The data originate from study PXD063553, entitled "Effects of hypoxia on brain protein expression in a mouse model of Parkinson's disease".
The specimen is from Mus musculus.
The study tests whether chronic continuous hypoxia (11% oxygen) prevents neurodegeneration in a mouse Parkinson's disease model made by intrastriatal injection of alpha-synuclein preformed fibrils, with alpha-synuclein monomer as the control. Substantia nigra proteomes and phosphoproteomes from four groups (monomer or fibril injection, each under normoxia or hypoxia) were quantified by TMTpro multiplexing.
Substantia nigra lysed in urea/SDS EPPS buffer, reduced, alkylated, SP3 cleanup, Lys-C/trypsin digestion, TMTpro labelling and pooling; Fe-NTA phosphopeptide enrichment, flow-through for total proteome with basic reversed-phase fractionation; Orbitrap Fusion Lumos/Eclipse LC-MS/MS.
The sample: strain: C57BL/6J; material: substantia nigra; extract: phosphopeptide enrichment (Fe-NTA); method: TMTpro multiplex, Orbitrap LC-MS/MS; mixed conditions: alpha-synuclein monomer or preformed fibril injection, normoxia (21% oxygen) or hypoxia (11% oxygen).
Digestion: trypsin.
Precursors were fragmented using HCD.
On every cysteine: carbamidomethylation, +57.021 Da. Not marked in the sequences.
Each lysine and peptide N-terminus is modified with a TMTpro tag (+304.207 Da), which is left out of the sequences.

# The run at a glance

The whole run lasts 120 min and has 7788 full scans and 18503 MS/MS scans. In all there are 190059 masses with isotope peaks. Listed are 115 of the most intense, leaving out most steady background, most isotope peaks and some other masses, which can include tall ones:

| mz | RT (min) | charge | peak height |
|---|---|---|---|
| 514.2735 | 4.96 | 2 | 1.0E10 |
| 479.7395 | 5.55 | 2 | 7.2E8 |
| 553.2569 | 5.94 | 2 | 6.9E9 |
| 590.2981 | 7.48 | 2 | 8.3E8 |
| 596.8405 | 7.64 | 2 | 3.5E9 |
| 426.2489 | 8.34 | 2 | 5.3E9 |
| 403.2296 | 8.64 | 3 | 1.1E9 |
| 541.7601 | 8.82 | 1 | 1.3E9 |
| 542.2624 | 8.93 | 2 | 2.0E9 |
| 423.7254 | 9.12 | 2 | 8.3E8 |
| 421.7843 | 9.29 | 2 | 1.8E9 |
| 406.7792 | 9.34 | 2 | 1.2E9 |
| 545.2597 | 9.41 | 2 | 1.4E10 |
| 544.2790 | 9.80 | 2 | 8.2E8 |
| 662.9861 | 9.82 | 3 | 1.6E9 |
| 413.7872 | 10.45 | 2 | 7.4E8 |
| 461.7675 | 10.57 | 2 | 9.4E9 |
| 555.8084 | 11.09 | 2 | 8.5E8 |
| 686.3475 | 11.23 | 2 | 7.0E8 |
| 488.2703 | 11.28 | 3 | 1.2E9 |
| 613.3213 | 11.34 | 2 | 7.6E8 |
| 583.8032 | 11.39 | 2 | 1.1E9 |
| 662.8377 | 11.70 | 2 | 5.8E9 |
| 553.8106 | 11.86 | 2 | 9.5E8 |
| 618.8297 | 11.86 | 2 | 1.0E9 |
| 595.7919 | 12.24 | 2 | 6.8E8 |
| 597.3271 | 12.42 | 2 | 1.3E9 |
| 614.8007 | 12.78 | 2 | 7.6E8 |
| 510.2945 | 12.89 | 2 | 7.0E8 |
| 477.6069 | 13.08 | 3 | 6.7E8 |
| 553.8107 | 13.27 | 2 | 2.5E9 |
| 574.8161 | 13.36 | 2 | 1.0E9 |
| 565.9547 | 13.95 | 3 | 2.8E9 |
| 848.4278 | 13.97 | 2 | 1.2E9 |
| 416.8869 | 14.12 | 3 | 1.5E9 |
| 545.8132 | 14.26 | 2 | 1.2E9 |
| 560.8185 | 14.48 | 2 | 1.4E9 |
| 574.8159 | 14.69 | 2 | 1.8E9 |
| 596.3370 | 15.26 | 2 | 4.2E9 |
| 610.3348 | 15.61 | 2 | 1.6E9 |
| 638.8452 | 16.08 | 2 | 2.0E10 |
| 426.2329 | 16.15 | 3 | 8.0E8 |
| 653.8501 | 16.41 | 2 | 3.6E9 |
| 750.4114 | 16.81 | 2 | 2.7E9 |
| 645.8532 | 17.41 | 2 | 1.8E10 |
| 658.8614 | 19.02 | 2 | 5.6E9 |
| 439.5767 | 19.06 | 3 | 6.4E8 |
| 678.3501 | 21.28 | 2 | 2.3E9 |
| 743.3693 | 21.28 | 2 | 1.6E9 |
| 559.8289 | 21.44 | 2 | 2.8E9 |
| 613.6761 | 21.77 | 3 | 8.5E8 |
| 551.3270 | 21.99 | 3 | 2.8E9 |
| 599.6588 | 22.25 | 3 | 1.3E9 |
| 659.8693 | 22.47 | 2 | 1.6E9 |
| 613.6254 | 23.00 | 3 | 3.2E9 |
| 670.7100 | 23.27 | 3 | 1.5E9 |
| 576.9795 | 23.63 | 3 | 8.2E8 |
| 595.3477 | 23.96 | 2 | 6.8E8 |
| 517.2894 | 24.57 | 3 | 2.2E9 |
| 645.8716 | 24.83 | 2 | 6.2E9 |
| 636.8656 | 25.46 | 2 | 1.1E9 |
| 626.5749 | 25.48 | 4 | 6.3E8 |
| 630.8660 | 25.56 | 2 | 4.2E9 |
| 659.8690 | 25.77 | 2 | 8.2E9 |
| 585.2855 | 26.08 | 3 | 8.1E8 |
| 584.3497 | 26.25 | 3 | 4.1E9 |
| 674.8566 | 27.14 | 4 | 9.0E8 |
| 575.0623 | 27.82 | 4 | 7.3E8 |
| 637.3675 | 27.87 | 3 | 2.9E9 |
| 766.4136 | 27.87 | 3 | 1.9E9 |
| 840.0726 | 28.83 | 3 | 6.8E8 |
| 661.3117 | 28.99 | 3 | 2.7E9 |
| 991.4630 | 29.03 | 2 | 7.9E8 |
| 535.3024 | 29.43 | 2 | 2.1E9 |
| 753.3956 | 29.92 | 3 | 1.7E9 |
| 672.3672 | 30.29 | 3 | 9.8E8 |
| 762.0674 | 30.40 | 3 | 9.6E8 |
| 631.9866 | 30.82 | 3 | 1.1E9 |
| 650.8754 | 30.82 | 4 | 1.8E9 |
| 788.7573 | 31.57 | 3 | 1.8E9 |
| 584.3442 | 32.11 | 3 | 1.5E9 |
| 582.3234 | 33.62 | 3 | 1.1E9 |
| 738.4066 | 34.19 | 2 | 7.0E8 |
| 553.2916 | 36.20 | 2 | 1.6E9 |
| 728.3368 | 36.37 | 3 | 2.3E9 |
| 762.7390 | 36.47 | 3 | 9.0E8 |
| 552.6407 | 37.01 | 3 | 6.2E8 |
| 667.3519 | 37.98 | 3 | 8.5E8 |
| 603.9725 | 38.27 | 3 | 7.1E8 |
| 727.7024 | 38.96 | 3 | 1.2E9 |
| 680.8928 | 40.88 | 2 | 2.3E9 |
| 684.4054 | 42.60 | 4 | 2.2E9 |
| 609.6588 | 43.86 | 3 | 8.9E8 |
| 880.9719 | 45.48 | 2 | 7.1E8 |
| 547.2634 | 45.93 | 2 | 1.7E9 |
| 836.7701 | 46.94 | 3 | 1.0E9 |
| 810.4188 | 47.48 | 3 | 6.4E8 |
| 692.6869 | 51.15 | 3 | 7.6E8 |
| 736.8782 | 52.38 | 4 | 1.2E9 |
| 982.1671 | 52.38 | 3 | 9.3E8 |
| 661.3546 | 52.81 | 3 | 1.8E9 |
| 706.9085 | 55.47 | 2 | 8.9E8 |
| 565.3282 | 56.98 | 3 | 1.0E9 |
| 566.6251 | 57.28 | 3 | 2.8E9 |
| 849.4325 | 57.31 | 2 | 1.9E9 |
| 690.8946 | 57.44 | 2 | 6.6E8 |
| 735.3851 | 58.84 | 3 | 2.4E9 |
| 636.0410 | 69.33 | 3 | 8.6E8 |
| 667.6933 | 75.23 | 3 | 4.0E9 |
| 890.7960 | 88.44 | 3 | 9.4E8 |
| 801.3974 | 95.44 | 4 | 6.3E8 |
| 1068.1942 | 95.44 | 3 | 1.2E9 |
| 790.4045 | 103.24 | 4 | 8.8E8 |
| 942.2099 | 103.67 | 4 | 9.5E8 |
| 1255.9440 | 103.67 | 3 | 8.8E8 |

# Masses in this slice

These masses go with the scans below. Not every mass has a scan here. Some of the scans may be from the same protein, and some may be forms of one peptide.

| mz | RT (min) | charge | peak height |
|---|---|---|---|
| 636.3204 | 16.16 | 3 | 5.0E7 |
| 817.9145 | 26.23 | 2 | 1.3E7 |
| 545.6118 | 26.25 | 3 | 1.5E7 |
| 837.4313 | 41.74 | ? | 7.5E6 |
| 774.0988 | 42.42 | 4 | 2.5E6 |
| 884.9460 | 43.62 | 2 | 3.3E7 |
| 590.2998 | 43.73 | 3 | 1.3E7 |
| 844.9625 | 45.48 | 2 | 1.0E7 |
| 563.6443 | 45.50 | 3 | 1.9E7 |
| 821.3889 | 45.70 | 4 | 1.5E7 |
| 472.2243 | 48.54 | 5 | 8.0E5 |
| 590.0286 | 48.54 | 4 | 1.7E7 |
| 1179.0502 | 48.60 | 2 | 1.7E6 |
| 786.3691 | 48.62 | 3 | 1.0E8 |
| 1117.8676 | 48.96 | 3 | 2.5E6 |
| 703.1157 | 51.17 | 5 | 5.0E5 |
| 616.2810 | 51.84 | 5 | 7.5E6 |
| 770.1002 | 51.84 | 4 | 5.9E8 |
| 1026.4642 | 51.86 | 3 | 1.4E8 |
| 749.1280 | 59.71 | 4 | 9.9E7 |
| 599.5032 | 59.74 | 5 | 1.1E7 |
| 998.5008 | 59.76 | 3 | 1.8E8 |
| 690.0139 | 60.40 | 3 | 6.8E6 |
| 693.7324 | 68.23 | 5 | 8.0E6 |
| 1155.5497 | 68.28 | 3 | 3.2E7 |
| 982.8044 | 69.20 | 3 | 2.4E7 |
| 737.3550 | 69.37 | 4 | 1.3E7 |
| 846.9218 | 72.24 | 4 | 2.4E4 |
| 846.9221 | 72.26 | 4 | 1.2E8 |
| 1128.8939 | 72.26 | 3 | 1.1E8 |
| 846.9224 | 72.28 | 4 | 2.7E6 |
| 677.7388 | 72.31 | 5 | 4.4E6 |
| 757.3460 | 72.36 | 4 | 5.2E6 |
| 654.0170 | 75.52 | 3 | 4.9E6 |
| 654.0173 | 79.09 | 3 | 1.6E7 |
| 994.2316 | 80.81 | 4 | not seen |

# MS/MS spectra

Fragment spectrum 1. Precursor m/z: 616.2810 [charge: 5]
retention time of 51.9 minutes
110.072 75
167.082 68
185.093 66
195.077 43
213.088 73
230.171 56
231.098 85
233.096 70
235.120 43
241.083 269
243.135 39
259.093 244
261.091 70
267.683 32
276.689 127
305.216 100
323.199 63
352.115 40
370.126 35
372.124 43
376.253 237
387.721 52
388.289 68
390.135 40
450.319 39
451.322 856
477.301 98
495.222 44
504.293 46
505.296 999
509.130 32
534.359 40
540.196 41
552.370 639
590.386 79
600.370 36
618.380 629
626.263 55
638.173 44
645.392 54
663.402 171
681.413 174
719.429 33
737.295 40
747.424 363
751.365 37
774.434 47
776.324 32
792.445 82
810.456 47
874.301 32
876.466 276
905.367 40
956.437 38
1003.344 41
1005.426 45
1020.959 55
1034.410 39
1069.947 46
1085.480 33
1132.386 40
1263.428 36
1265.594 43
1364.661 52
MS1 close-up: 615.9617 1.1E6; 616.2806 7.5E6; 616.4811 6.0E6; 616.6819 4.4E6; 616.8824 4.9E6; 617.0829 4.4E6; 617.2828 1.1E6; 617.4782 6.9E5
Peak identities:
- 451.32: y1
- 552.37: y2
- 276.69: y2^2
- 681.41: y3
- 810.46: y4
- 376.25: b1
- 505.30: b2
- 618.38: b3
- 747.42: b4
- 876.47: b5
- 1265.59: b8
- 1364.66: b9
- 751.37: b10^2
- 1005.43: b14^2
- 1069.95: b15^2
- 534.36: y2-18
- 267.68: y2-18^2
- 663.40: y3-18
- 792.45: y4-18
- 600.37: b3-18
- 956.44: b14-98^2
- 1020.96: b15-98^2
- 1085.48: b16-98^2
- 477.30: a2
- 590.39: a3
- 719.43: a4
- 213.09: internal ET-18
- 231.10: internal ET
- 233.10: internal EM-28
- 235.12: internal HP
- 241.08: internal EE-18
- 243.14: internal EL
- 259.09: internal EE
- 261.09: internal EM
- 372.12: internal EEM-18
- 390.14: internal EEM
- 495.22: internal EEVH
- 509.13: internal PS(ph)DE
- 638.17: internal PS(ph)DEE
- 110.07: imm H
- 305.22: whole tag
Possible peptides: {"AELEEMEEVHPS(ph)DEEEEETK": "very strong"}
Protein: Microtubule-associated protein 1A (Map1a, Q9QYR6)

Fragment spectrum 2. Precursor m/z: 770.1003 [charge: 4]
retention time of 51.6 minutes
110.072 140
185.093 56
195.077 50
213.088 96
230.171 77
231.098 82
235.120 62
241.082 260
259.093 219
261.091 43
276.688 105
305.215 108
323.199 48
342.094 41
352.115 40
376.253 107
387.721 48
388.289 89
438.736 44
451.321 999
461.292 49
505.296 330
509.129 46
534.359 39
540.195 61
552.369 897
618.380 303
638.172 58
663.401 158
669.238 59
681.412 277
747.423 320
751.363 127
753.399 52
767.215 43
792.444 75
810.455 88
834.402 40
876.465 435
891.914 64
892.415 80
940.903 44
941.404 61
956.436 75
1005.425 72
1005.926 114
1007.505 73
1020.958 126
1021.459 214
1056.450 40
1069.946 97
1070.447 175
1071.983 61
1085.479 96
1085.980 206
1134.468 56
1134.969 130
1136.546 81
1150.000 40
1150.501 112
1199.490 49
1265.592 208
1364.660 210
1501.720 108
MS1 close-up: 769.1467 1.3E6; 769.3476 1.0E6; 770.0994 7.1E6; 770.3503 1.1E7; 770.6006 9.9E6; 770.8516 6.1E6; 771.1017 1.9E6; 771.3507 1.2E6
Same neutral mass as scan 1, in a different charge state and at about the same time. The peaks in common include that scan's b10^2, b14^2, b15^2, y1, y2, y2^2, y3 and y4.
Peak identities:
- 451.32: y1
- 552.37: y2
- 276.69: y2^2
- 681.41: y3
- 810.46: y4
- 376.25: b1
- 505.30: b2
- 618.38: b3
- 747.42: b4
- 876.47: b5
- 1007.51: b6
- 1136.55: b7
- 1265.59: b8
- 1364.66: b9
- 1501.72: b10
- 751.36: b10^2
- 940.90: b13^2
- 1005.43: b14^2
- 1069.95: b15^2
- 1134.47: b16^2
- 534.36: y2-18
- 663.40: y3-18
- 792.44: y4-18
- 834.40: b12-98^2
- 891.91: b13-98^2
- 956.44: b14-98^2
- 1020.96: b15-98^2
- 1085.48: b16-98^2
- 1150.00: b17-98^2
- 213.09: internal ET-18
- 231.10: internal ET
- 235.12: internal HP
- 241.08: internal EE-18
- 259.09: internal EE
- 261.09: internal EM
- 509.13: internal PS(ph)DE
- 638.17: internal PS(ph)DEE
- 767.22: internal PS(ph)DEEE
- 110.07: imm H
- 305.22: whole tag
- 892.42: b13-98^2 isotope
- 941.40: b13^2 isotope
- 1005.93: b14^2 isotope
- 1021.46: b15-98^2 isotope
- 1070.45: b15^2 isotope
- 1085.98: b16-98^2 isotope
- 1134.97: b16^2 isotope
Possible peptides: {"AELEEMEEVHPS(ph)DEEEEETK": "very strong"}
Protein: Microtubule-associated protein 1A (Map1a, Q9QYR6)

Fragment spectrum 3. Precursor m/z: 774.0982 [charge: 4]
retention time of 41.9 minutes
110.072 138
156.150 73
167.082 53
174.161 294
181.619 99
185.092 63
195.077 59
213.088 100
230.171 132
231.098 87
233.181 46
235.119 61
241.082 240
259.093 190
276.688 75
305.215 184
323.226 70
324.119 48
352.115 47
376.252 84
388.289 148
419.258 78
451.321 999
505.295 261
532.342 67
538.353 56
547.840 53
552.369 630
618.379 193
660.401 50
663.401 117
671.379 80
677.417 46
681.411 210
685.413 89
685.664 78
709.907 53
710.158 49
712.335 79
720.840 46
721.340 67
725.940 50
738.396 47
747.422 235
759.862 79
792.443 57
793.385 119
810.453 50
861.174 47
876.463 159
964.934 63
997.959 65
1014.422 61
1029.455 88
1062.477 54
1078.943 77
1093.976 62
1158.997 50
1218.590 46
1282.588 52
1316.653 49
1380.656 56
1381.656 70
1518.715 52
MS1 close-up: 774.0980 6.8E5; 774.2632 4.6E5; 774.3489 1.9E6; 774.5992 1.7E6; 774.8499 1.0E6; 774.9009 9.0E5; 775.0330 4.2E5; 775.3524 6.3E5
Relative to scan 2, the neutral mass is about 15.99 Da heavier. Shared peaks include scan 2's b3, b4, b5, y1, y2, y2^2, y3 and y4. Shifted by that mass: that scan's b9 to 1380.66.
Peak identities:
- 451.32: y1
- 552.37: y2
- 276.69: y2^2
- 681.41: y3
- 810.45: y4
- 376.25: b1
- 505.30: b2
- 618.38: b3
- 747.42: b4
- 876.46: b5
- 1380.66: b9
- 663.40: y3-18
- 792.44: y4-18
- 1316.65: b9-64
- 213.09: internal ET-18
- 231.10: internal ET
- 235.12: internal HP
- 241.08: internal EE-18
- 259.09: internal EE
- 110.07: imm H
- 305.22: whole tag
- 1381.66: b9 isotope
Possible peptides: {"AELEEM(ox)EEVHPS(ph)DEEEEETK": "very strong"}
Protein: Microtubule-associated protein 1A (Map1a, Q9QYR6)

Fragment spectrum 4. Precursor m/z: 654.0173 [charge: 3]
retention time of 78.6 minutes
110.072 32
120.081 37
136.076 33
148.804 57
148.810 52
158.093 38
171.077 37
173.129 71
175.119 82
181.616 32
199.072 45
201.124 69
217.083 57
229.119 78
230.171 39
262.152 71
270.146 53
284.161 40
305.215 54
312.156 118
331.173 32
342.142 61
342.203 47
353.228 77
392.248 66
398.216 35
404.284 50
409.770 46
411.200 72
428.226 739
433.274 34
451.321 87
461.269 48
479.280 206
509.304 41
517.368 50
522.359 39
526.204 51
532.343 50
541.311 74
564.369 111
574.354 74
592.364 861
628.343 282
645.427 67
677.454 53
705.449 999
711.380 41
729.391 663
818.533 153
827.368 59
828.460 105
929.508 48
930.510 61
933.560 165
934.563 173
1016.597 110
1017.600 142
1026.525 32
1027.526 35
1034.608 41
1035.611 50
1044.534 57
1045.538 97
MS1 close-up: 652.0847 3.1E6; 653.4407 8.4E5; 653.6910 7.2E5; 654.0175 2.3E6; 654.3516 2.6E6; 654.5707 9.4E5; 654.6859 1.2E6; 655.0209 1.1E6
Peak identities:
- 175.12: y1
- 262.15: y2
- 526.20: y4
- 827.37: y7
- 392.25: b1
- 479.28: b2
- 592.36: b3
- 705.45: b4
- 818.53: b5
- 933.56: b6
- 1034.61: b7
- 158.09: y1-17
- 331.17: y3-98
- 428.23: y4-98
- 541.31: y5-98
- 628.34: y6-98
- 729.39: y7-98
- 828.46: y8-98
- 929.51: y9-98
- 1044.53: y10-98
- 461.27: b2-18
- 574.35: b3-18
- 1016.60: b7-18
- 564.37: a3
- 677.45: a4
- 173.13: internal SL-28
- 199.07: internal DT-18
- 201.12: internal SL
- 217.08: internal DT
- 229.12: internal LD
- 342.20: internal LLD
- 305.22: whole tag
- 934.56: b6 isotope
- 1035.61: b7 isotope
Possible peptides: {"SSLLLDTVTSIPS(ph)SR": "strong", "SSLLLDTVTSIPSS(ph)R": "very weak"}
The peaks do not settle the modification site.
Protein: Microtubule-associated protein 1A (Map1a, Q9QYR6)

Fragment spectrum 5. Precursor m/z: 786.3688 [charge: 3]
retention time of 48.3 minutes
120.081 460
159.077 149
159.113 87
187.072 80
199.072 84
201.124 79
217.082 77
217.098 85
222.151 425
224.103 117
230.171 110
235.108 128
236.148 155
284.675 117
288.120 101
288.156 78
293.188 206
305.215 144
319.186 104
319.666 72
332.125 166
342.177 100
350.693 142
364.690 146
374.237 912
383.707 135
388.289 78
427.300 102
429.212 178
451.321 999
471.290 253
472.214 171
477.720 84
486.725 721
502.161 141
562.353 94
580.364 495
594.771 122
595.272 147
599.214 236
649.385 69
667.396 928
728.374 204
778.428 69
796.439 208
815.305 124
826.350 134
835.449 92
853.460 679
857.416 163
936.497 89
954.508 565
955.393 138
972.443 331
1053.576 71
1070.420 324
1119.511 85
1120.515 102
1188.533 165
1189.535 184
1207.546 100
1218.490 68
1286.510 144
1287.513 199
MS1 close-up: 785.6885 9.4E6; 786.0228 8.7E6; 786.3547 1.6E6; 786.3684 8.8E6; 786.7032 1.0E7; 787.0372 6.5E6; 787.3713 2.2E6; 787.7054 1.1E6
Peak identities:
- 451.32: y1
- 580.36: y2
- 667.40: y3
- 796.44: y4
- 853.46: y5
- 954.51: y6
- 1053.58: y7
- 472.21: b1
- 826.35: b4
- 955.39: b5
- 1070.42: b6
- 562.35: y2-18
- 649.39: y3-18
- 778.43: y4-18
- 835.45: y5-18
- 936.50: y6-18
- 471.29: b2-98
- 728.37: b4-98
- 857.42: b5-98
- 972.44: b6-98
- 1119.51: b7-98
- 1286.51: b8-18
- 159.08: internal TG
- 187.07: internal GE
- 199.07: internal ES-18
- 201.12: internal VT
- 217.08: internal ES
- 217.10: internal FS-18
- 235.11: internal FS
- 288.12: internal TGE
- 288.16: internal SVT
- 502.16: internal PCED
- 599.21: internal PPCED
- 120.08: imm F
- 305.22: whole tag
- 1120.52: b7-98 isotope
- 1287.51: b8-18 isotope
Possible peptides: {"S(ph)PPCEDFSVTGESEK": "very strong"}
Protein: Microtubule-associated protein 1A (Map1a, Q9QYR6)

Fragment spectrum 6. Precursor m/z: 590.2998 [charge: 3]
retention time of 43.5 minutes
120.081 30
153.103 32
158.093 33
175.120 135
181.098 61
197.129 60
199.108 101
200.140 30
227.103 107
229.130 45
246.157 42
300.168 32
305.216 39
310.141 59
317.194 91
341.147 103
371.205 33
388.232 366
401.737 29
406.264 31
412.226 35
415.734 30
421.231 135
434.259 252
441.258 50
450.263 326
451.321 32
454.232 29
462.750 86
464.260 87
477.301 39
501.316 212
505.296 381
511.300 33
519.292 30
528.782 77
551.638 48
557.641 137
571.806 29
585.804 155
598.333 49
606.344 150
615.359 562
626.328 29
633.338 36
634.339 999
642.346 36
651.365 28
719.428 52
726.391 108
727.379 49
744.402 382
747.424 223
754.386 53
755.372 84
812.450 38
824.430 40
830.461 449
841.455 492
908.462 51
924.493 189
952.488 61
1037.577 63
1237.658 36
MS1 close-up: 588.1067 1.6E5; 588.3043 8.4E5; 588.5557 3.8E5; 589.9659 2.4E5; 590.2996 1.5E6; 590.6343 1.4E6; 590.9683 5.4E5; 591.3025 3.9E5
Peak identities:
- 175.12: y1
- 246.16: y2
- 317.19: y3
- 388.23: y4
- 501.32: y5
- 615.36: y6
- 744.40: y7
- 841.46: y8
- 421.23: y8^2
- 434.26: b1
- 505.30: b2
- 634.34: b3
- 747.42: b4
- 158.09: y1-17
- 229.13: y2-17
- 300.17: y3-17
- 371.21: y4-17
- 598.33: y6-17
- 726.39: y7-18
- 727.38: y7-17
- 824.43: y8-17
- 412.23: y8-18^2
- 924.49: y9-98
- 462.75: y9-98^2
- 1037.58: y10-98
- 519.29: y10-98^2
- 1237.66: y12-98
- 830.46: b5-98
- 406.26: a1
- 477.30: a2
- 606.34: a3
- 719.43: a4
- 557.64: precursor-98^3
- 199.11: internal PE-28
- 227.10: internal PE
- 341.15: internal PEN
- 454.23: internal PENI
- 305.22: whole tag
Possible peptides: {"EAELT(ph)PENIAAAR": "very strong"}
Protein: Microtubule-associated protein 1A (Map1a, Q9QYR6)

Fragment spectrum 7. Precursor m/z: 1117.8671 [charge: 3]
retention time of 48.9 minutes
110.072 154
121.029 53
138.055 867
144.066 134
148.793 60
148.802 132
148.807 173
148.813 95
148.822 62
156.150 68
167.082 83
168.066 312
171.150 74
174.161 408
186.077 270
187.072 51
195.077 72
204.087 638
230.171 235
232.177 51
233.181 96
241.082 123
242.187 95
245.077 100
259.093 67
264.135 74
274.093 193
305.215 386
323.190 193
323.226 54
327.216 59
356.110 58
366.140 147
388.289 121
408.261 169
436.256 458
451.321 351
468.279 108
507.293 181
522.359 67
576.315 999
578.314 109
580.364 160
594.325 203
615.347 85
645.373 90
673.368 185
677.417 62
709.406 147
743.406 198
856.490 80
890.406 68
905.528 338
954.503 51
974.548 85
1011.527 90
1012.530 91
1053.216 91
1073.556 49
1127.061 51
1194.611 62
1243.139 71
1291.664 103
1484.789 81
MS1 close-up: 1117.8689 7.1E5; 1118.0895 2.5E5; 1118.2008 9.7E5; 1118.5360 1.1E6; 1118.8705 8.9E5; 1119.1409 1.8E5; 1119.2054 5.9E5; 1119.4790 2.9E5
Peak identities:
- 451.32: y1
- 580.36: y2
- 709.41: y3
- 905.53: y5
- 436.26: b1
- 507.29: b2
- 594.33: b3
- 974.55: y6-98
- 576.32: b3-18
- 673.37: b4-18
- 954.50: b7-98
- 1011.53: b8-98
- 408.26: a1
- 110.07: imm H
- 305.22: whole tag
- 1012.53: b8-98 isotope
Possible peptides: {"MASPPPS(ph)GPPSAAHTPFHQS(ph)PVEEK": "weak", "MAS(ph)PPPSGPPSAAHTPFHQS(ph)PVEEK": "very weak", "MASPPPSGPPSAAHT(ph)PFHQS(ph)PVEEK": "very weak", "MASPPPSGPPS(ph)AAHTPFHQS(ph)PVEEK": "very weak"}
The peaks do not settle the modification site.
Protein: Microtubule-associated protein 1A (Map1a, Q9QYR6)

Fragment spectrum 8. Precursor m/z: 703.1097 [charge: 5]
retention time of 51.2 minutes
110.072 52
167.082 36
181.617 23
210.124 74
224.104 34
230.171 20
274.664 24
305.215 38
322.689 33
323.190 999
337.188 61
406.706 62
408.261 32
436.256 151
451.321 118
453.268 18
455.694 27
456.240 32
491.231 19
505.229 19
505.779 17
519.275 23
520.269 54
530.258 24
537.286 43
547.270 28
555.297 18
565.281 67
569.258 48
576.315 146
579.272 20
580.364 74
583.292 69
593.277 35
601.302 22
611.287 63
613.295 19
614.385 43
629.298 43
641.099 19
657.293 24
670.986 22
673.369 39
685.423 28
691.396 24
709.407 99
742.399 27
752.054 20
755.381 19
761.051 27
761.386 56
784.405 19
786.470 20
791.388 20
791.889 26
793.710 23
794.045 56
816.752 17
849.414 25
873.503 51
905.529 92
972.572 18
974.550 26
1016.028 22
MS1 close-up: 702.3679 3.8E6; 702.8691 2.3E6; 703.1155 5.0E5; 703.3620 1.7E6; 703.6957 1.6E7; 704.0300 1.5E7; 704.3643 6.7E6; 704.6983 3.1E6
Peak identities:
- 451.32: y1
- 580.36: y2
- 709.41: y3
- 905.53: y5
- 453.27: y5^2
- 791.39: y10^2
- 436.26: b1
- 691.40: y3-18
- 974.55: y6-98
- 742.40: y10-98^2
- 576.32: b3-98
- 673.37: b4-98
- 408.26: a1
- 110.07: imm H
- 305.22: whole tag
- 791.89: y10^2 isotope
Possible peptides: {"MAS(ph)PPPSGPPS(ph)AAHT(ph)PFHQS(ph)PVEEK": "very weak", "MAS(ph)PPPS(ph)GPPSAAHT(ph)PFHQS(ph)PVEEK": "very weak", "MAS(ph)PPPS(ph)GPPS(ph)AAHTPFHQS(ph)PVEEK": "very weak"}
The peaks do not settle the modification site.
Protein: Microtubule-associated protein 1A (Map1a, Q9QYR6)

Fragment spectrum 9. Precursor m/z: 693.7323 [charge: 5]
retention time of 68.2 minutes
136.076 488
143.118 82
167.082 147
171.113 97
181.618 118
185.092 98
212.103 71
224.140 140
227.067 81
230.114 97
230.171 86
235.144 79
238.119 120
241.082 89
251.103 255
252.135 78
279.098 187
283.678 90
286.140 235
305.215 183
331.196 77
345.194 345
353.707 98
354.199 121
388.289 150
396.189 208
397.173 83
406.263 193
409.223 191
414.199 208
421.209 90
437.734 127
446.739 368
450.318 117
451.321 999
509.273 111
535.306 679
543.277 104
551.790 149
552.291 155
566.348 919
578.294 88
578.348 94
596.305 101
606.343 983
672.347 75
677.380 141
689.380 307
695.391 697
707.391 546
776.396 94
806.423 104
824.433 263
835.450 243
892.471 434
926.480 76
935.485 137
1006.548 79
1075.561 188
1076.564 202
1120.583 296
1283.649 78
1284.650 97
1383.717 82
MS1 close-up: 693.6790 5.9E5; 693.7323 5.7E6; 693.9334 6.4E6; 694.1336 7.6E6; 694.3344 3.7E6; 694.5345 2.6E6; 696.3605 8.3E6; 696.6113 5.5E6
Peak identities:
- 451.32: y1
- 566.35: y2
- 283.68: y2^2
- 695.39: y3
- 824.43: y4
- 406.26: b1
- 535.31: b2
- 606.34: b3
- 707.39: b4
- 835.45: b5
- 892.47: b6
- 1120.58: b8
- 1283.65: b9
- 677.38: y3-18
- 806.42: y4-18
- 1006.55: y6-98
- 689.38: b4-18
- 578.35: a3
- 143.12: internal GL-28
- 167.08: internal PS-18
- 171.11: internal GL
- 185.09: internal PS
- 212.10: internal TQ-18
- 230.11: internal TQ
- 251.10: internal DY-28
- 279.10: internal DY
- 286.14: internal GLD
- 414.20: internal QGLD
- 136.08: imm Y
- 305.22: whole tag
- 1284.65: b9 isotope
Possible peptides: {"TEATQGLDYVPSAGTIS(ph)PTSS(ph)LEEDK": "very weak", "TEATQGLDYVPS(ph)AGTIS(ph)PTSSLEEDK": "very weak", "TEATQGLDYVPSAGTIS(ph)PTS(ph)SLEEDK": "very weak", "TEATQGLDYVPSAGTISPTS(ph)S(ph)LEEDK": "very weak"}
The peaks do not settle the modification site.
Protein: Microtubule-associated protein 1A (Map1a, Q9QYR6), if the peptide is right

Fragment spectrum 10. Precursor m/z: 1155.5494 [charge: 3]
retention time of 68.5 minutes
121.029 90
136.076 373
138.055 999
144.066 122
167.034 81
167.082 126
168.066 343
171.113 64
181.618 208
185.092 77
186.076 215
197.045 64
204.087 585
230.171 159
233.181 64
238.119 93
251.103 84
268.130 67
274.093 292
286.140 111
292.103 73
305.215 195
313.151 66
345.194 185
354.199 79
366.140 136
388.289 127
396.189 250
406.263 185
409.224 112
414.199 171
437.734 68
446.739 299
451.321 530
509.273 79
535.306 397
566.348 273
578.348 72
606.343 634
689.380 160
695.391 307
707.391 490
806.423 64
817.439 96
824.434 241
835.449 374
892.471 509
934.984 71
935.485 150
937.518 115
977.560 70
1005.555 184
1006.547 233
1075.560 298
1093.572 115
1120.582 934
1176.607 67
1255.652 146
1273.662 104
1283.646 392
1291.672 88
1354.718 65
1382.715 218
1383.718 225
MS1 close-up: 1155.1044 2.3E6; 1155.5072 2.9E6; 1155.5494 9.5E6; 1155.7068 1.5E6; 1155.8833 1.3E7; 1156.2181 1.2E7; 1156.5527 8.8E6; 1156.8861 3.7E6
Peak identities:
- 451.32: y1
- 566.35: y2
- 695.39: y3
- 824.43: y4
- 937.52: y5
- 406.26: b1
- 535.31: b2
- 606.34: b3
- 707.39: b4
- 835.45: b5
- 892.47: b6
- 1005.56: b7
- 1120.58: b8
- 1283.65: b9
- 1382.72: b10
- 806.42: y4-18
- 1006.55: y6-98
- 1093.57: y7-98
- 1291.67: y9-98
- 689.38: b4-18
- 817.44: b5-18
- 578.35: a3
- 977.56: a7
- 1255.65: a9
- 1354.72: a10
- 167.08: internal PS-18
- 171.11: internal GL
- 185.09: internal PS
- 286.14: internal GLD
- 313.15: internal PSAG
- 414.20: internal QGLD
- 136.08: imm Y
- 305.22: whole tag
- 1383.72: b10 isotope
Possible peptides: {"TEATQGLDYVPSAGTIS(ph)PTSS(ph)LEEDK": "moderate", "TEATQGLDYVPS(ph)AGTISPTSS(ph)LEEDK": "very weak", "TEATQGLDYVPSAGTIS(ph)PTS(ph)SLEEDK": "very weak", "TEATQGLDYVPSAGT(ph)ISPTSS(ph)LEEDK": "very weak"}
The peaks do not settle the modification site.
Protein: Microtubule-associated protein 1A (Map1a, Q9QYR6)

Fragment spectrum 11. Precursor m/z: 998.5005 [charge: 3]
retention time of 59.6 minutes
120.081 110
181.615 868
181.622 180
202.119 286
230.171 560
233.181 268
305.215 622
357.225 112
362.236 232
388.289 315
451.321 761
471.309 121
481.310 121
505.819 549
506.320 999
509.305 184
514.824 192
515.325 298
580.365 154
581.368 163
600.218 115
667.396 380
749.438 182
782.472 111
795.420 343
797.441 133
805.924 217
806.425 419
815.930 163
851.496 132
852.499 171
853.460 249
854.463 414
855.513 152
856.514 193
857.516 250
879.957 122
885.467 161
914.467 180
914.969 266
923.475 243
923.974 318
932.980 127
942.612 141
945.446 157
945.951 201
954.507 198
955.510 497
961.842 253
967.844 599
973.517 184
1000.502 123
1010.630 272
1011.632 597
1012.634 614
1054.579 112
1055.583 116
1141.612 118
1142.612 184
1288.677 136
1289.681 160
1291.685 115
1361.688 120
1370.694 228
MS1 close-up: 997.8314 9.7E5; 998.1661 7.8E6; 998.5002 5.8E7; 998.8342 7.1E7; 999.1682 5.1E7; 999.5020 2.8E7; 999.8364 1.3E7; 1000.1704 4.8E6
Compared with scan 5, the neutral mass is about 636.40 Da heavier. Shared peaks include that scan's y1, y2, y3, y5 and y6.
Peak identities:
- 451.32: y1
- 580.37: y2
- 667.40: y3
- 853.46: y5
- 954.51: y6
- 362.24: b1
- 509.31: b2
- 471.31: b3^2
- 1010.63: b4-98
- 505.82: b4-98^2
- 481.31: a2
- 120.08: imm F
- 305.22: whole tag
Possible peptides: {"GFKS(ph)PPCEDFSVTGESEK": "strong"}
Protein: Microtubule-associated protein 1A (Map1a, Q9QYR6)

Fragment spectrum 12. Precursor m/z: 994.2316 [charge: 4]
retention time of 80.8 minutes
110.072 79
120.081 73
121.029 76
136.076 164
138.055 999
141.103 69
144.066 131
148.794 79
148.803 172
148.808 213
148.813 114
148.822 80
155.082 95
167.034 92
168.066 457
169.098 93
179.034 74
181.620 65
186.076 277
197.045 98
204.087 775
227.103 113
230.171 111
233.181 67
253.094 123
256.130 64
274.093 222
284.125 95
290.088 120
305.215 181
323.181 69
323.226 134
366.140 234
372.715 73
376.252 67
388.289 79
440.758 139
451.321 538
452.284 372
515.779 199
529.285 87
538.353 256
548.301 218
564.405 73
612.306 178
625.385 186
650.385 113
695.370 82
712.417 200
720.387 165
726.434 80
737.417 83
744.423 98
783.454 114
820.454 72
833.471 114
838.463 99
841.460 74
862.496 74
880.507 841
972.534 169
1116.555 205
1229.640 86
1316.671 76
Peak identities:
- 451.32: y1
- 538.35: y2
- 625.39: y3
- 712.42: y4
- 783.45: y5
- 880.51: y6
- 440.76: y6^2
- 452.28: b1
- 650.39: b3
- 737.42: b4
- 838.46: b5
- 1116.56: b7
- 1229.64: b8
- 1316.67: b9
- 862.50: y6-18
- 820.45: b5-18
- 256.13: internal PAS
- 284.13: internal GPE
- 120.08: imm F
- 136.08: imm Y
- 305.22: whole tag
Possible peptides: {"FPTSTYDLSGPEGPGPFEASQSAES(ph)AVPASSSK": "very weak", "FPTSTYDLSGPEGPGPFEAS(ph)QSAESAVPASSSK": "very weak", "FPTSTYDLSGPEGPGPFEASQS(ph)AESAVPASSSK": "very weak"}
The peaks do not settle the modification site.
Protein: Microtubule-associated protein 1A (Map1a, Q9QYR6)

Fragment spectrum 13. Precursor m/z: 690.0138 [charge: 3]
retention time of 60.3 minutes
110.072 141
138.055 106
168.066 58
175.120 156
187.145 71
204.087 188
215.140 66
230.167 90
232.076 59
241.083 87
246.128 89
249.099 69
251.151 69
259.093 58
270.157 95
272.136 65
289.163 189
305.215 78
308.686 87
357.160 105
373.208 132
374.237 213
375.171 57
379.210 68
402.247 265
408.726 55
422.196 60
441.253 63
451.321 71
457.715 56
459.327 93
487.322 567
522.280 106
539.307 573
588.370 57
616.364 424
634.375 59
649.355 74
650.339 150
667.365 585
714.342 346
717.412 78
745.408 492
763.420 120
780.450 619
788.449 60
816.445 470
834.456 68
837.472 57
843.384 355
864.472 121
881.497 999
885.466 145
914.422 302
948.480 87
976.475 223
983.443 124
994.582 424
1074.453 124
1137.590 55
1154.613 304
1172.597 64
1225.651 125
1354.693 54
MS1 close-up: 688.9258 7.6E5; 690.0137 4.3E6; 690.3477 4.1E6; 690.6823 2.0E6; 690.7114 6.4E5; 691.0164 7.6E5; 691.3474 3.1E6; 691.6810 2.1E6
Peak identities:
- 175.12: y1
- 289.16: y2
- 402.25: y3
- 539.31: y4
- 270.16: y4^2
- 667.37: y5
- 780.45: y6
- 881.50: y7
- 441.25: y7^2
- 994.58: y8
- 1154.61: y9
- 1225.65: y10
- 1354.69: y11
- 714.34: b3
- 843.38: b4
- 914.42: b5
- 1074.45: b6
- 272.14: y2-17
- 522.28: y4-17
- 650.34: y5-17
- 763.42: y6-17
- 864.47: y7-17
- 1137.59: y9-17
- 487.32: b2-98
- 616.36: b3-98
- 745.41: b4-98
- 816.45: b5-98
- 976.48: b6-98
- 187.15: internal LT-28
- 215.14: internal LT
- 232.08: internal AC
- 241.08: internal EE-18
- 251.15: internal HL
- 259.09: internal EE
- 357.16: internal CLT-18
- 375.17: internal CLT
- 379.21: internal LQH
- 110.07: imm H
- 305.22: whole tag
Possible peptides: {"S(ph)IEEACLTLQHLNR": "very strong"}
Protein: Microtubule-associated protein 1A (Map1a, Q9QYR6)

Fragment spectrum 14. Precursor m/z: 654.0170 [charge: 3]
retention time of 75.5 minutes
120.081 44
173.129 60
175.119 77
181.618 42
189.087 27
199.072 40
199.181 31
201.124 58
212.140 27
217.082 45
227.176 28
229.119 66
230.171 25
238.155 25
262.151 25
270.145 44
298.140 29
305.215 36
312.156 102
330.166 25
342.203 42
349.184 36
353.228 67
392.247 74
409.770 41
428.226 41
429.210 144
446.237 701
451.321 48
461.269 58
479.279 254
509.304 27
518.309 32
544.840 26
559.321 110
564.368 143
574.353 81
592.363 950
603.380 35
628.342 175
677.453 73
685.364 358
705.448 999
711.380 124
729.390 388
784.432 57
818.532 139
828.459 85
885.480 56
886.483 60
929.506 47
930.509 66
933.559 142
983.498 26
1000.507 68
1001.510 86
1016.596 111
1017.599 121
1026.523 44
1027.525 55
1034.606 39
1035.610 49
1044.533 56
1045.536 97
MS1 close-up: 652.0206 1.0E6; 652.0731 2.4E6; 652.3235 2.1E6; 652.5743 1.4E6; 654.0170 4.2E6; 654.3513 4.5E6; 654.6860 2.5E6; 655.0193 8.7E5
The same precursor as scan 4, but 3 min earlier. A modification may sit on another residue here, which would move the fragments between the two sites. The peaks in common include scan 4's b2, b3, b4, b5, b6, b7, y1 and y2.
Peak identities:
- 175.12: y1
- 262.15: y2
- 349.18: y3
- 446.24: y4
- 559.32: y5
- 392.25: b1
- 479.28: b2
- 592.36: b3
- 705.45: b4
- 818.53: b5
- 933.56: b6
- 1034.61: b7
- 428.23: y4-18
- 429.21: y4-17
- 628.34: y6-98
- 729.39: y7-98
- 828.46: y8-98
- 929.51: y9-98
- 1044.53: y10-98
- 461.27: b2-18
- 574.35: b3-18
- 1016.60: b7-18
- 564.37: a3
- 677.45: a4
- 173.13: internal SL-28
- 189.09: internal DT-28
- 199.07: internal DT-18
- 199.18: internal LL-28
- 201.12: internal SL
- 217.08: internal DT
- 227.18: internal LL
- 229.12: internal LD
- 312.16: internal LDT-18
- 330.17: internal LDT
- 342.20: internal LLD
- 305.22: whole tag
- 1017.60: b7-18 isotope
- 1035.61: b7 isotope
Possible peptides: {"SSLLLDTVTS(ph)IPSSR": "very strong"}
Protein: Microtubule-associated protein 1A (Map1a, Q9QYR6)

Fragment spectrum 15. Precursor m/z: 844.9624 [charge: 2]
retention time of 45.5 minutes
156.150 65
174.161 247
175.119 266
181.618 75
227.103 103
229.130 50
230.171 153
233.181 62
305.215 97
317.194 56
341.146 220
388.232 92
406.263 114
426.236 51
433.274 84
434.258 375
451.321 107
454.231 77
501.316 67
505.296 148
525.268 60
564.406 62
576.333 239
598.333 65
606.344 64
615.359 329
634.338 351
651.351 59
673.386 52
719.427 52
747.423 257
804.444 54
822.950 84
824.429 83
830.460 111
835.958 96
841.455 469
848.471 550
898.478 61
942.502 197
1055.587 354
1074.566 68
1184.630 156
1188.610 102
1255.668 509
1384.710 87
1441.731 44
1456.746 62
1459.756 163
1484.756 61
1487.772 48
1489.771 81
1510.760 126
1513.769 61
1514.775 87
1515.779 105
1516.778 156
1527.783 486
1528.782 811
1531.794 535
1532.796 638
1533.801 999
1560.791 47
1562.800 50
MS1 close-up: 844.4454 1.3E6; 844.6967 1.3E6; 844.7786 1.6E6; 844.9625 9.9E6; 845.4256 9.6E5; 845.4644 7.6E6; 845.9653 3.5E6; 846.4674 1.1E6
Compared with scan 6, the neutral mass is about 79.97 Da lighter. The peaks in common include scan 6's b3, b4, y1, y3, y4, y5, y6 and y8.
Peak identities:
- 175.12: y1
- 317.19: y3
- 388.23: y4
- 501.32: y5
- 615.36: y6
- 841.46: y8
- 942.50: y9
- 1055.59: y10
- 1184.63: y11
- 1255.67: y12
- 434.26: b1
- 505.30: b2
- 634.34: b3
- 747.42: b4
- 848.47: b5
- 1074.57: b7
- 1188.61: b8
- 229.13: y2-17
- 598.33: y6-17
- 824.43: y8-17
- 830.46: b5-18
- 406.26: a1
- 606.34: a3
- 719.43: a4
- 835.96: precursor-18^2
- 227.10: internal PE
- 341.15: internal PEN
- 454.23: internal PENI
- 525.27: internal PENIA
- 305.22: whole tag
Possible peptides: {"EAELTPENIAAAR": "very strong"}
Protein: Microtubule-associated protein 1A (Map1a, Q9QYR6)

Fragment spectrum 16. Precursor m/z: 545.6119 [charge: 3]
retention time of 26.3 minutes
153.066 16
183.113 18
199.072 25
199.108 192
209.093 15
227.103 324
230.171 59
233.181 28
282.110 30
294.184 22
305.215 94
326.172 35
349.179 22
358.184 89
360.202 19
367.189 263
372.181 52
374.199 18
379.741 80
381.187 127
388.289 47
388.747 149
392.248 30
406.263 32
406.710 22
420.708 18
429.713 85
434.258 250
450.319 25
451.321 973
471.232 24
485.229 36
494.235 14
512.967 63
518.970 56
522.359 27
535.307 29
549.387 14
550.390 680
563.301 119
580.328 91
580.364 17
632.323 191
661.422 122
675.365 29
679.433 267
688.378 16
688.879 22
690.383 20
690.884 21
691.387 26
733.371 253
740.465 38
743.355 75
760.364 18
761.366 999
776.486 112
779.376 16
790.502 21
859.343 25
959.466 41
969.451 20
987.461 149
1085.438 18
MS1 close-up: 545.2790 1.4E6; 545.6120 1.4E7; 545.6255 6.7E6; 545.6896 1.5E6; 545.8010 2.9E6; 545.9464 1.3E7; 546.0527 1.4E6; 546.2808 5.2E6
Peak identities:
- 451.32: y1
- 550.39: y2
- 679.43: y3
- 776.49: y4
- 388.75: y4^2
- 358.18: y6^3
- 434.26: b1
- 563.30: b2
- 859.34: b4
- 1085.44: b6
- 661.42: y3-18
- 379.74: y4-18^2
- 632.32: b3-98
- 761.37: b4-98
- 987.46: b6-98
- 406.26: a1
- 535.31: a2
- 199.11: internal EP-28
- 209.09: internal EP-18
- 227.10: internal EP
- 326.17: internal PEV
- 305.22: whole tag
Possible peptides: {"EES(ph)EPEVK": "very strong"}
Protein: Microtubule-associated protein 1A (Map1a, Q9QYR6)

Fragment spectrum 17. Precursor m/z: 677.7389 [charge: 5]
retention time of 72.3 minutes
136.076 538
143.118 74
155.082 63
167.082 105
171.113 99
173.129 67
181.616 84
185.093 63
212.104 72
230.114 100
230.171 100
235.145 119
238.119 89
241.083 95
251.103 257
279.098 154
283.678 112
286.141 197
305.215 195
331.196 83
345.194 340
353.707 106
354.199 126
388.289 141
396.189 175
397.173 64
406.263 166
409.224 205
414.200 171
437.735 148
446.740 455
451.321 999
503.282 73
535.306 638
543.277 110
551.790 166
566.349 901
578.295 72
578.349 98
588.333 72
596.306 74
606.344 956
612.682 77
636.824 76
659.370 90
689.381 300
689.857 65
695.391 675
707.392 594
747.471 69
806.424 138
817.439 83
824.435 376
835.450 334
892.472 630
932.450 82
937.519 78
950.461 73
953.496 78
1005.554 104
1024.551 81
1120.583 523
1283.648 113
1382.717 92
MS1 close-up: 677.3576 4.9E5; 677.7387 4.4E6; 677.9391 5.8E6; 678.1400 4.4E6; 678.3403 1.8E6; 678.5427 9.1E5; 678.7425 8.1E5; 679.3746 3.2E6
Peak identities:
- 451.32: y1
- 566.35: y2
- 283.68: y2^2
- 695.39: y3
- 824.44: y4
- 937.52: y5
- 1024.55: y6
- 406.26: b1
- 535.31: b2
- 606.34: b3
- 707.39: b4
- 835.45: b5
- 892.47: b6
- 1005.55: b7
- 1120.58: b8
- 1283.65: b9
- 1382.72: b10
- 806.42: y4-18
- 689.86: y10-98^2
- 588.33: b3-18
- 689.38: b4-18
- 817.44: b5-18
- 578.35: a3
- 143.12: internal GL-28
- 167.08: internal PS-18
- 171.11: internal GL
- 185.09: internal PS
- 212.10: internal TQ-18
- 230.11: internal TQ
- 251.10: internal DY-28
- 279.10: internal DY
- 286.14: internal GLD
- 414.20: internal QGLD
- 136.08: imm Y
- 305.22: whole tag
Possible peptides: {"TEATQGLDYVPSAGTIS(ph)PTSSLEEDK": "moderate", "TEATQGLDYVPSAGTISPTS(ph)SLEEDK": "very weak", "TEATQGLDYVPSAGTISPT(ph)SSLEEDK": "very weak", "TEATQGLDYVPS(ph)AGTISPTSSLEEDK": "very weak"}
The peaks do not settle the modification site.
Protein: Microtubule-associated protein 1A (Map1a, Q9QYR6)

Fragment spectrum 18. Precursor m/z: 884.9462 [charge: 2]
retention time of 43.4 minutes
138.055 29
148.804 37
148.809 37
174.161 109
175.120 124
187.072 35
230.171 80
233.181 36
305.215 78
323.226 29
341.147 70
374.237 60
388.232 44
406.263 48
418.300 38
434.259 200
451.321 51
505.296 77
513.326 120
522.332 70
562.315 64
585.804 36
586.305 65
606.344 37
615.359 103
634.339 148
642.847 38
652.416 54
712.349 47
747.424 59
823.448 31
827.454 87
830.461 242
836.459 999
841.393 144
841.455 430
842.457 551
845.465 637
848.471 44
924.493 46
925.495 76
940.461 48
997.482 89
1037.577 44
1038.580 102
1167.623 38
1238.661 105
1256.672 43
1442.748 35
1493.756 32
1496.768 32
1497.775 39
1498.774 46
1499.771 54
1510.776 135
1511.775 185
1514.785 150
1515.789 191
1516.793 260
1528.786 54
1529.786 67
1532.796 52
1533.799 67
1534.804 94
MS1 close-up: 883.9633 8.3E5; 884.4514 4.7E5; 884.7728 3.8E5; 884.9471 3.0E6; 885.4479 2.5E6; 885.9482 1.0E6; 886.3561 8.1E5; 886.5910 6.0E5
Same neutral mass as scan 6, at another charge and at about the same time. The peaks in common include scan 6's b1, b2, b3, b4, y1, y4, y6 and y8.
Peak identities:
- 175.12: y1
- 388.23: y4
- 615.36: y6
- 841.46: y8
- 434.26: b1
- 505.30: b2
- 634.34: b3
- 747.42: b4
- 823.45: y8-18
- 924.49: y9-98
- 1037.58: y10-98
- 830.46: b5-98
- 406.26: a1
- 606.34: a3
- 341.15: internal PEN
- 305.22: whole tag
Possible peptides: {"EAELT(ph)PENIAAAR": "very strong"}
Protein: Microtubule-associated protein 1A (Map1a, Q9QYR6)

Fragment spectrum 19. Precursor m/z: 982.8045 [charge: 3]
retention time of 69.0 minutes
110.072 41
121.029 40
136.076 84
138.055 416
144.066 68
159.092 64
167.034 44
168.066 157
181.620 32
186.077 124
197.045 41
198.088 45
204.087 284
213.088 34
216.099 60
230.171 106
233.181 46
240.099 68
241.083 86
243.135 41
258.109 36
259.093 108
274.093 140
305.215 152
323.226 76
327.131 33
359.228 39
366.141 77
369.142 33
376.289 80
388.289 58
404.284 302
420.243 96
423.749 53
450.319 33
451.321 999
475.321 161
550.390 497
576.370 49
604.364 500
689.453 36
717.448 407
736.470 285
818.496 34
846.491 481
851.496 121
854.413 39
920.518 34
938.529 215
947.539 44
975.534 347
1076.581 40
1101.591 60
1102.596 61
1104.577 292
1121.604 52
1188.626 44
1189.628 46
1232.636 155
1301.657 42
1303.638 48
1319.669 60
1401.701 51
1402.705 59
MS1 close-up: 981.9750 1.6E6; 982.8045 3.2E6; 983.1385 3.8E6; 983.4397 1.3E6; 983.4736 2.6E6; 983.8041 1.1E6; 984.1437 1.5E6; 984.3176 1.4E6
Peak identities:
- 451.32: y1
- 550.39: y2
- 736.47: y3
- 851.50: y4
- 938.53: y5
- 1101.59: y6
- 1188.63: y7
- 404.28: b1
- 475.32: b2
- 604.36: b3
- 717.45: b4
- 846.49: b5
- 975.53: b6
- 1104.58: b7
- 1232.64: b8
- 1319.67: b9
- 920.52: y5-18
- 1401.70: y10-98
- 1301.66: b9-18
- 376.29: a1
- 576.37: a3
- 689.45: a4
- 818.50: a5
- 947.54: a6
- 1076.58: a7
- 198.09: internal QS-18
- 216.10: internal QS
- 240.10: internal EQ-18
- 241.08: internal EE-18
- 243.14: internal EL
- 258.11: internal EQ
- 259.09: internal EE
- 136.08: imm Y
- 159.09: imm W
- 305.22: whole tag
- 1102.60: y6 isotope
- 1189.63: y7 isotope
- 1402.71: y10-98 isotope
Possible peptides: {"VAELEEEQSQGS(ph)SSYSDWVK": "weak", "VAELEEEQSQGSS(ph)SYSDWVK": "weak"}
The peaks do not settle the modification site.
Protein: Microtubule-associated protein 1A (Map1a, Q9QYR6)

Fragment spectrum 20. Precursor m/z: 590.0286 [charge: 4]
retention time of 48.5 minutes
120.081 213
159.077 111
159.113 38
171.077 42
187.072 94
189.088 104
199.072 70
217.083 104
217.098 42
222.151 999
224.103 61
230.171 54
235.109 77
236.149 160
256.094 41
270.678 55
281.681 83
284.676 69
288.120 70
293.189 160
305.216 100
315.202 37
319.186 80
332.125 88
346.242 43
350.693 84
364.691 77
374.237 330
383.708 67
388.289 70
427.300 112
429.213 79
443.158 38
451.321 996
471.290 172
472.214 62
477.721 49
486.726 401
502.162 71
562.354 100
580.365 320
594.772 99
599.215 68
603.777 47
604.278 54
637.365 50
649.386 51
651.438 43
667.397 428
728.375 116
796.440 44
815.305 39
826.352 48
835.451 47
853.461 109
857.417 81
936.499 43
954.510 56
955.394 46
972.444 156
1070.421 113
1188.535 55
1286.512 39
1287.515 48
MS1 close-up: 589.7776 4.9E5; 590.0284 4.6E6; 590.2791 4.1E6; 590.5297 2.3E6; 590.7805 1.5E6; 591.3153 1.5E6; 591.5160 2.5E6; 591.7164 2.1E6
Same neutral mass as scan 5, at another charge and at about the same time. Shared peaks include scan 5's b5, b6, y1, y2, y3, y4, y5 and y6.
Peak identities:
- 451.32: y1
- 580.37: y2
- 667.40: y3
- 796.44: y4
- 853.46: y5
- 954.51: y6
- 472.21: b1
- 826.35: b4
- 955.39: b5
- 1070.42: b6
- 562.35: y2-18
- 281.68: y2-18^2
- 649.39: y3-18
- 835.45: y5-18
- 936.50: y6-18
- 471.29: b2-98
- 728.38: b4-98
- 857.42: b5-98
- 972.44: b6-98
- 1286.51: b8-18
- 159.08: internal TG
- 187.07: internal GE
- 189.09: internal ES-28
- 199.07: internal ES-18
- 217.08: internal ES
- 217.10: internal FS-18
- 235.11: internal FS
- 288.12: internal TGE
- 502.16: internal PCED
- 599.22: internal PPCED
- 120.08: imm F
- 305.22: whole tag
- 1287.52: b8-18 isotope
Possible peptides: {"S(ph)PPCEDFSVTGESEK": "very strong"}
Protein: Microtubule-associated protein 1A (Map1a, Q9QYR6)

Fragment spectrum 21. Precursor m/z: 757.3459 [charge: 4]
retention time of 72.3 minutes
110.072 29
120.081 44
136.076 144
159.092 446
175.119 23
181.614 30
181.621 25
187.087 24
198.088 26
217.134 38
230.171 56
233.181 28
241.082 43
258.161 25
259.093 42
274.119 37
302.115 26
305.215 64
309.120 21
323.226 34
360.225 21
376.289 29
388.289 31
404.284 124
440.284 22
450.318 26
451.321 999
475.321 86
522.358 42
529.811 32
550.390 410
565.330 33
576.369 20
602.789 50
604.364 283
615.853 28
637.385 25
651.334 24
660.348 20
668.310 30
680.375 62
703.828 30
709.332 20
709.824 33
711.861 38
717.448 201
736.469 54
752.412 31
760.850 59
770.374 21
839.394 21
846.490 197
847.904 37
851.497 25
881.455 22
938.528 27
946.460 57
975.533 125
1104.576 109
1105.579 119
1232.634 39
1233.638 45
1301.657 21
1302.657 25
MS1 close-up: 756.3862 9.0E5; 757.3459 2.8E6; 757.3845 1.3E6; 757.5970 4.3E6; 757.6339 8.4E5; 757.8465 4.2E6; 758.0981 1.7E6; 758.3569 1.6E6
Peak identities:
- 451.32: y1
- 550.39: y2
- 736.47: y3
- 851.50: y4
- 938.53: y5
- 404.28: b1
- 475.32: b2
- 604.36: b3
- 717.45: b4
- 846.49: b5
- 975.53: b6
- 1104.58: b7
- 1232.63: b8
- 360.23: y3-17^2
- 1301.66: b9-98
- 376.29: a1
- 576.37: a3
- 241.08: internal EE-18
- 259.09: internal EE
- 274.12: internal DW-28
- 302.12: internal DW
- 136.08: imm Y
- 159.09: imm W
- 305.22: whole tag
- 1105.58: b7 isotope
- 1233.64: b8 isotope
- 1302.66: b9-98 isotope
Possible peptides: {"VAELEEEQS(ph)QGS(ph)SSYSDWVK": "very weak", "VAELEEEQS(ph)QGSS(ph)SYSDWVK": "very weak", "VAELEEEQS(ph)QGSSS(ph)YSDWVK": "very weak", "VAELEEEQSQGS(ph)S(ph)SYSDWVK": "very weak"}
The peaks do not settle the modification site.
Protein: Microtubule-associated protein 1A (Map1a, Q9QYR6), if the peptide is right

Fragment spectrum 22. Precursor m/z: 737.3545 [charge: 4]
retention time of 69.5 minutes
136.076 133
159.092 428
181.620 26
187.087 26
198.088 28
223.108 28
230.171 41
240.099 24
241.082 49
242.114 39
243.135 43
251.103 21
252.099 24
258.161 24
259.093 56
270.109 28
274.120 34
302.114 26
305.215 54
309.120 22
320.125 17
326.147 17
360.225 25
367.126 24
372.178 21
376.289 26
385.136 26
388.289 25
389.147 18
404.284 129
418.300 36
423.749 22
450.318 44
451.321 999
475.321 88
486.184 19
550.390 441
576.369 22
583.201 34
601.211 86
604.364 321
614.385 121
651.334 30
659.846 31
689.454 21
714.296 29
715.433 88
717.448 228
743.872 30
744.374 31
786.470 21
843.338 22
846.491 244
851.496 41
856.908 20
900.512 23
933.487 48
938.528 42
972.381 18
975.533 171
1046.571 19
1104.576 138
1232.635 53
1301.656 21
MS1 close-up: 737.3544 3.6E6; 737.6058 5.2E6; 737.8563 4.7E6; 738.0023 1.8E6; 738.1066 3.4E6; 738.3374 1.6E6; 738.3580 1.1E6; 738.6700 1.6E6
Peak identities:
- 451.32: y1
- 550.39: y2
- 851.50: y4
- 938.53: y5
- 404.28: b1
- 475.32: b2
- 604.36: b3
- 717.45: b4
- 846.49: b5
- 975.53: b6
- 1104.58: b7
- 1232.64: b8
- 360.23: y3-17^2
- 1301.66: b9-98
- 376.29: a1
- 576.37: a3
- 689.45: a4
- 223.11: internal SY-28
- 241.08: internal EE-18
- 243.14: internal EL
- 251.10: internal SY
- 259.09: internal EE
- 274.12: internal DW-28
- 302.11: internal DW
- 372.18: internal ELE
- 389.15: internal SDW
- 136.08: imm Y
- 159.09: imm W
- 305.22: whole tag
Possible peptides: {"VAELEEEQS(ph)QGSSSYSDWVK": "strong"}
Protein: Microtubule-associated protein 1A (Map1a, Q9QYR6)

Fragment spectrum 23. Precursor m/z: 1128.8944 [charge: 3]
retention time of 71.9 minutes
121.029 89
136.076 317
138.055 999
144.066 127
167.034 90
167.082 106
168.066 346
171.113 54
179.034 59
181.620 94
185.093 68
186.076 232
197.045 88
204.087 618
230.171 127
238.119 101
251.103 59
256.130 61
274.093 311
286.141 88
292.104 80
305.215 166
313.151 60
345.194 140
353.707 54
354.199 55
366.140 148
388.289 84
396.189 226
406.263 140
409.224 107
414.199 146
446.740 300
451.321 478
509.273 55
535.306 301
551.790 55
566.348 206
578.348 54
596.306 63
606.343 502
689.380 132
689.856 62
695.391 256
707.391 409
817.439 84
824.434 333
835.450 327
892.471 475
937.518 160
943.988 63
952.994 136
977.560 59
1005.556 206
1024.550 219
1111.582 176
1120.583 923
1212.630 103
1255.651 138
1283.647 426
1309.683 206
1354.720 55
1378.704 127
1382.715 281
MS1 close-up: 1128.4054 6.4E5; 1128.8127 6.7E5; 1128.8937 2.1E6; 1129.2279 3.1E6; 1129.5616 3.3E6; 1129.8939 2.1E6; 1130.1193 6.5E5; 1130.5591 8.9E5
Peak identities:
- 451.32: y1
- 566.35: y2
- 695.39: y3
- 824.43: y4
- 937.52: y5
- 1024.55: y6
- 1111.58: y7
- 1212.63: y8
- 1309.68: y9
- 406.26: b1
- 535.31: b2
- 606.34: b3
- 707.39: b4
- 835.45: b5
- 892.47: b6
- 1005.56: b7
- 1120.58: b8
- 1283.65: b9
- 1382.72: b10
- 1378.70: y10-98
- 689.86: y10-98^2
- 952.99: y16-98^2
- 689.38: b4-18
- 817.44: b5-18
- 578.35: a3
- 977.56: a7
- 1255.65: a9
- 1354.72: a10
- 167.08: internal PS-18
- 171.11: internal GL
- 185.09: internal PS
- 238.12: internal PSA-18
- 256.13: internal PSA
- 286.14: internal GLD
- 313.15: internal PSAG
- 414.20: internal QGLD
- 136.08: imm Y
- 305.22: whole tag
Possible peptides: {"TEATQGLDYVPSAGTIS(ph)PTSSLEEDK": "very strong"}
Protein: Microtubule-associated protein 1A (Map1a, Q9QYR6)

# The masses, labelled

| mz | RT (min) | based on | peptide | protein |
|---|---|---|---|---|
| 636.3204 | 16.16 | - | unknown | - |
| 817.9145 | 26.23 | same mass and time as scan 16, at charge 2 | EES(ph)EPEVK | Map1a |
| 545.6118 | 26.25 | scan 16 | EES(ph)EPEVK | Map1a |
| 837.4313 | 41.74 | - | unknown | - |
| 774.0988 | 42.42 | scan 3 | AELEEM(ox)EEVHPS(ph)DEEEEETK | Map1a |
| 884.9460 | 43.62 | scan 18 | EAELT(ph)PENIAAAR | Map1a |
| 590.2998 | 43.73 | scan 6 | EAELT(ph)PENIAAAR | Map1a |
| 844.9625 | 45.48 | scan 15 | EAELTPENIAAAR | Map1a |
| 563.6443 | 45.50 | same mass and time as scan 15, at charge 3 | EAELTPENIAAAR | Map1a |
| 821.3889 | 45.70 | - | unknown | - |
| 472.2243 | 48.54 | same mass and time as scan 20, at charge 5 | S(ph)PPCEDFSVTGESEK | Map1a |
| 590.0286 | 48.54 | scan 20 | S(ph)PPCEDFSVTGESEK | Map1a |
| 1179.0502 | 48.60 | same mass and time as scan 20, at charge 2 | S(ph)PPCEDFSVTGESEK | Map1a |
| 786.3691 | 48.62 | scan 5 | S(ph)PPCEDFSVTGESEK | Map1a |
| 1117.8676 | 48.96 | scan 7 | MASPPPS(ph)GPPSAAHTPFHQS(ph)PVEEK (site uncertain) | Map1a |
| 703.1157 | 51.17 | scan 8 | MAS(ph)PPPSGPPS(ph)AAHT(ph)PFHQS(ph)PVEEK (site uncertain) | Map1a |
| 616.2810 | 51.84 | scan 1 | AELEEMEEVHPS(ph)DEEEEETK | Map1a |
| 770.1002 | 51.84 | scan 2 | AELEEMEEVHPS(ph)DEEEEETK | Map1a |
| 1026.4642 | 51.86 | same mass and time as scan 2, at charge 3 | AELEEMEEVHPS(ph)DEEEEETK | Map1a |
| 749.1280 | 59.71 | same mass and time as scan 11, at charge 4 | GFKS(ph)PPCEDFSVTGESEK | Map1a |
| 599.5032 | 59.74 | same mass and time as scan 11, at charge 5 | GFKS(ph)PPCEDFSVTGESEK | Map1a |
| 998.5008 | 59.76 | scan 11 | GFKS(ph)PPCEDFSVTGESEK | Map1a |
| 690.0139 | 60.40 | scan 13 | S(ph)IEEACLTLQHLNR | Map1a |
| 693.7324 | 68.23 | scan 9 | TEATQGLDYVPSAGTIS(ph)PTSS(ph)LEEDK (only a guess) | Map1a, if the peptide is right |
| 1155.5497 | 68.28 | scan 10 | TEATQGLDYVPSAGTIS(ph)PTSS(ph)LEEDK (site uncertain) | Map1a |
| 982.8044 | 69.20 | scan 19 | VAELEEEQSQGS(ph)SSYSDWVK (site uncertain) | Map1a |
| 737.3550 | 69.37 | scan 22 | VAELEEEQS(ph)QGSSSYSDWVK | Map1a |
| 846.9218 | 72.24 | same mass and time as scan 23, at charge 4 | TEATQGLDYVPSAGTIS(ph)PTSSLEEDK | Map1a |
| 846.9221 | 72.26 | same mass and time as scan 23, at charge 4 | TEATQGLDYVPSAGTIS(ph)PTSSLEEDK | Map1a |
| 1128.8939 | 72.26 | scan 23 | TEATQGLDYVPSAGTIS(ph)PTSSLEEDK | Map1a |
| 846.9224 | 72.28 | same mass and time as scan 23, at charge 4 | TEATQGLDYVPSAGTIS(ph)PTSSLEEDK | Map1a |
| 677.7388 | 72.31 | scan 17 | TEATQGLDYVPSAGTIS(ph)PTSSLEEDK (site uncertain) | Map1a |
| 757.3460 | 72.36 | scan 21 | VAELEEEQS(ph)QGS(ph)SSYSDWVK (only a guess) | Map1a, if the peptide is right |
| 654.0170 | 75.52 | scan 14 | SSLLLDTVTS(ph)IPSSR | Map1a |
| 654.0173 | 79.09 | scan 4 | SSLLLDTVTSIPS(ph)SR (site uncertain) | Map1a |
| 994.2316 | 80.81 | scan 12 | FPTSTYDLSGPEGPGPFEASQSAES(ph)AVPASSSK (site uncertain) | Map1a |

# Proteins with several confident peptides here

- Scans 1, 2, 3, 4, 5, 6, 7, 8, 10, 11, 12, 13, 14, 15, 16, 17, 18, 19, 20, 22 and 23: 11 peptides of Microtubule-associated protein 1A (Map1a, Q9QYR6). These scans cover residues 106-125, 155-168, 629-649, 656-675, 767-799, 864-922 and 989-1013 of its 2776 residues. Scans 9 and 21 may belong here too.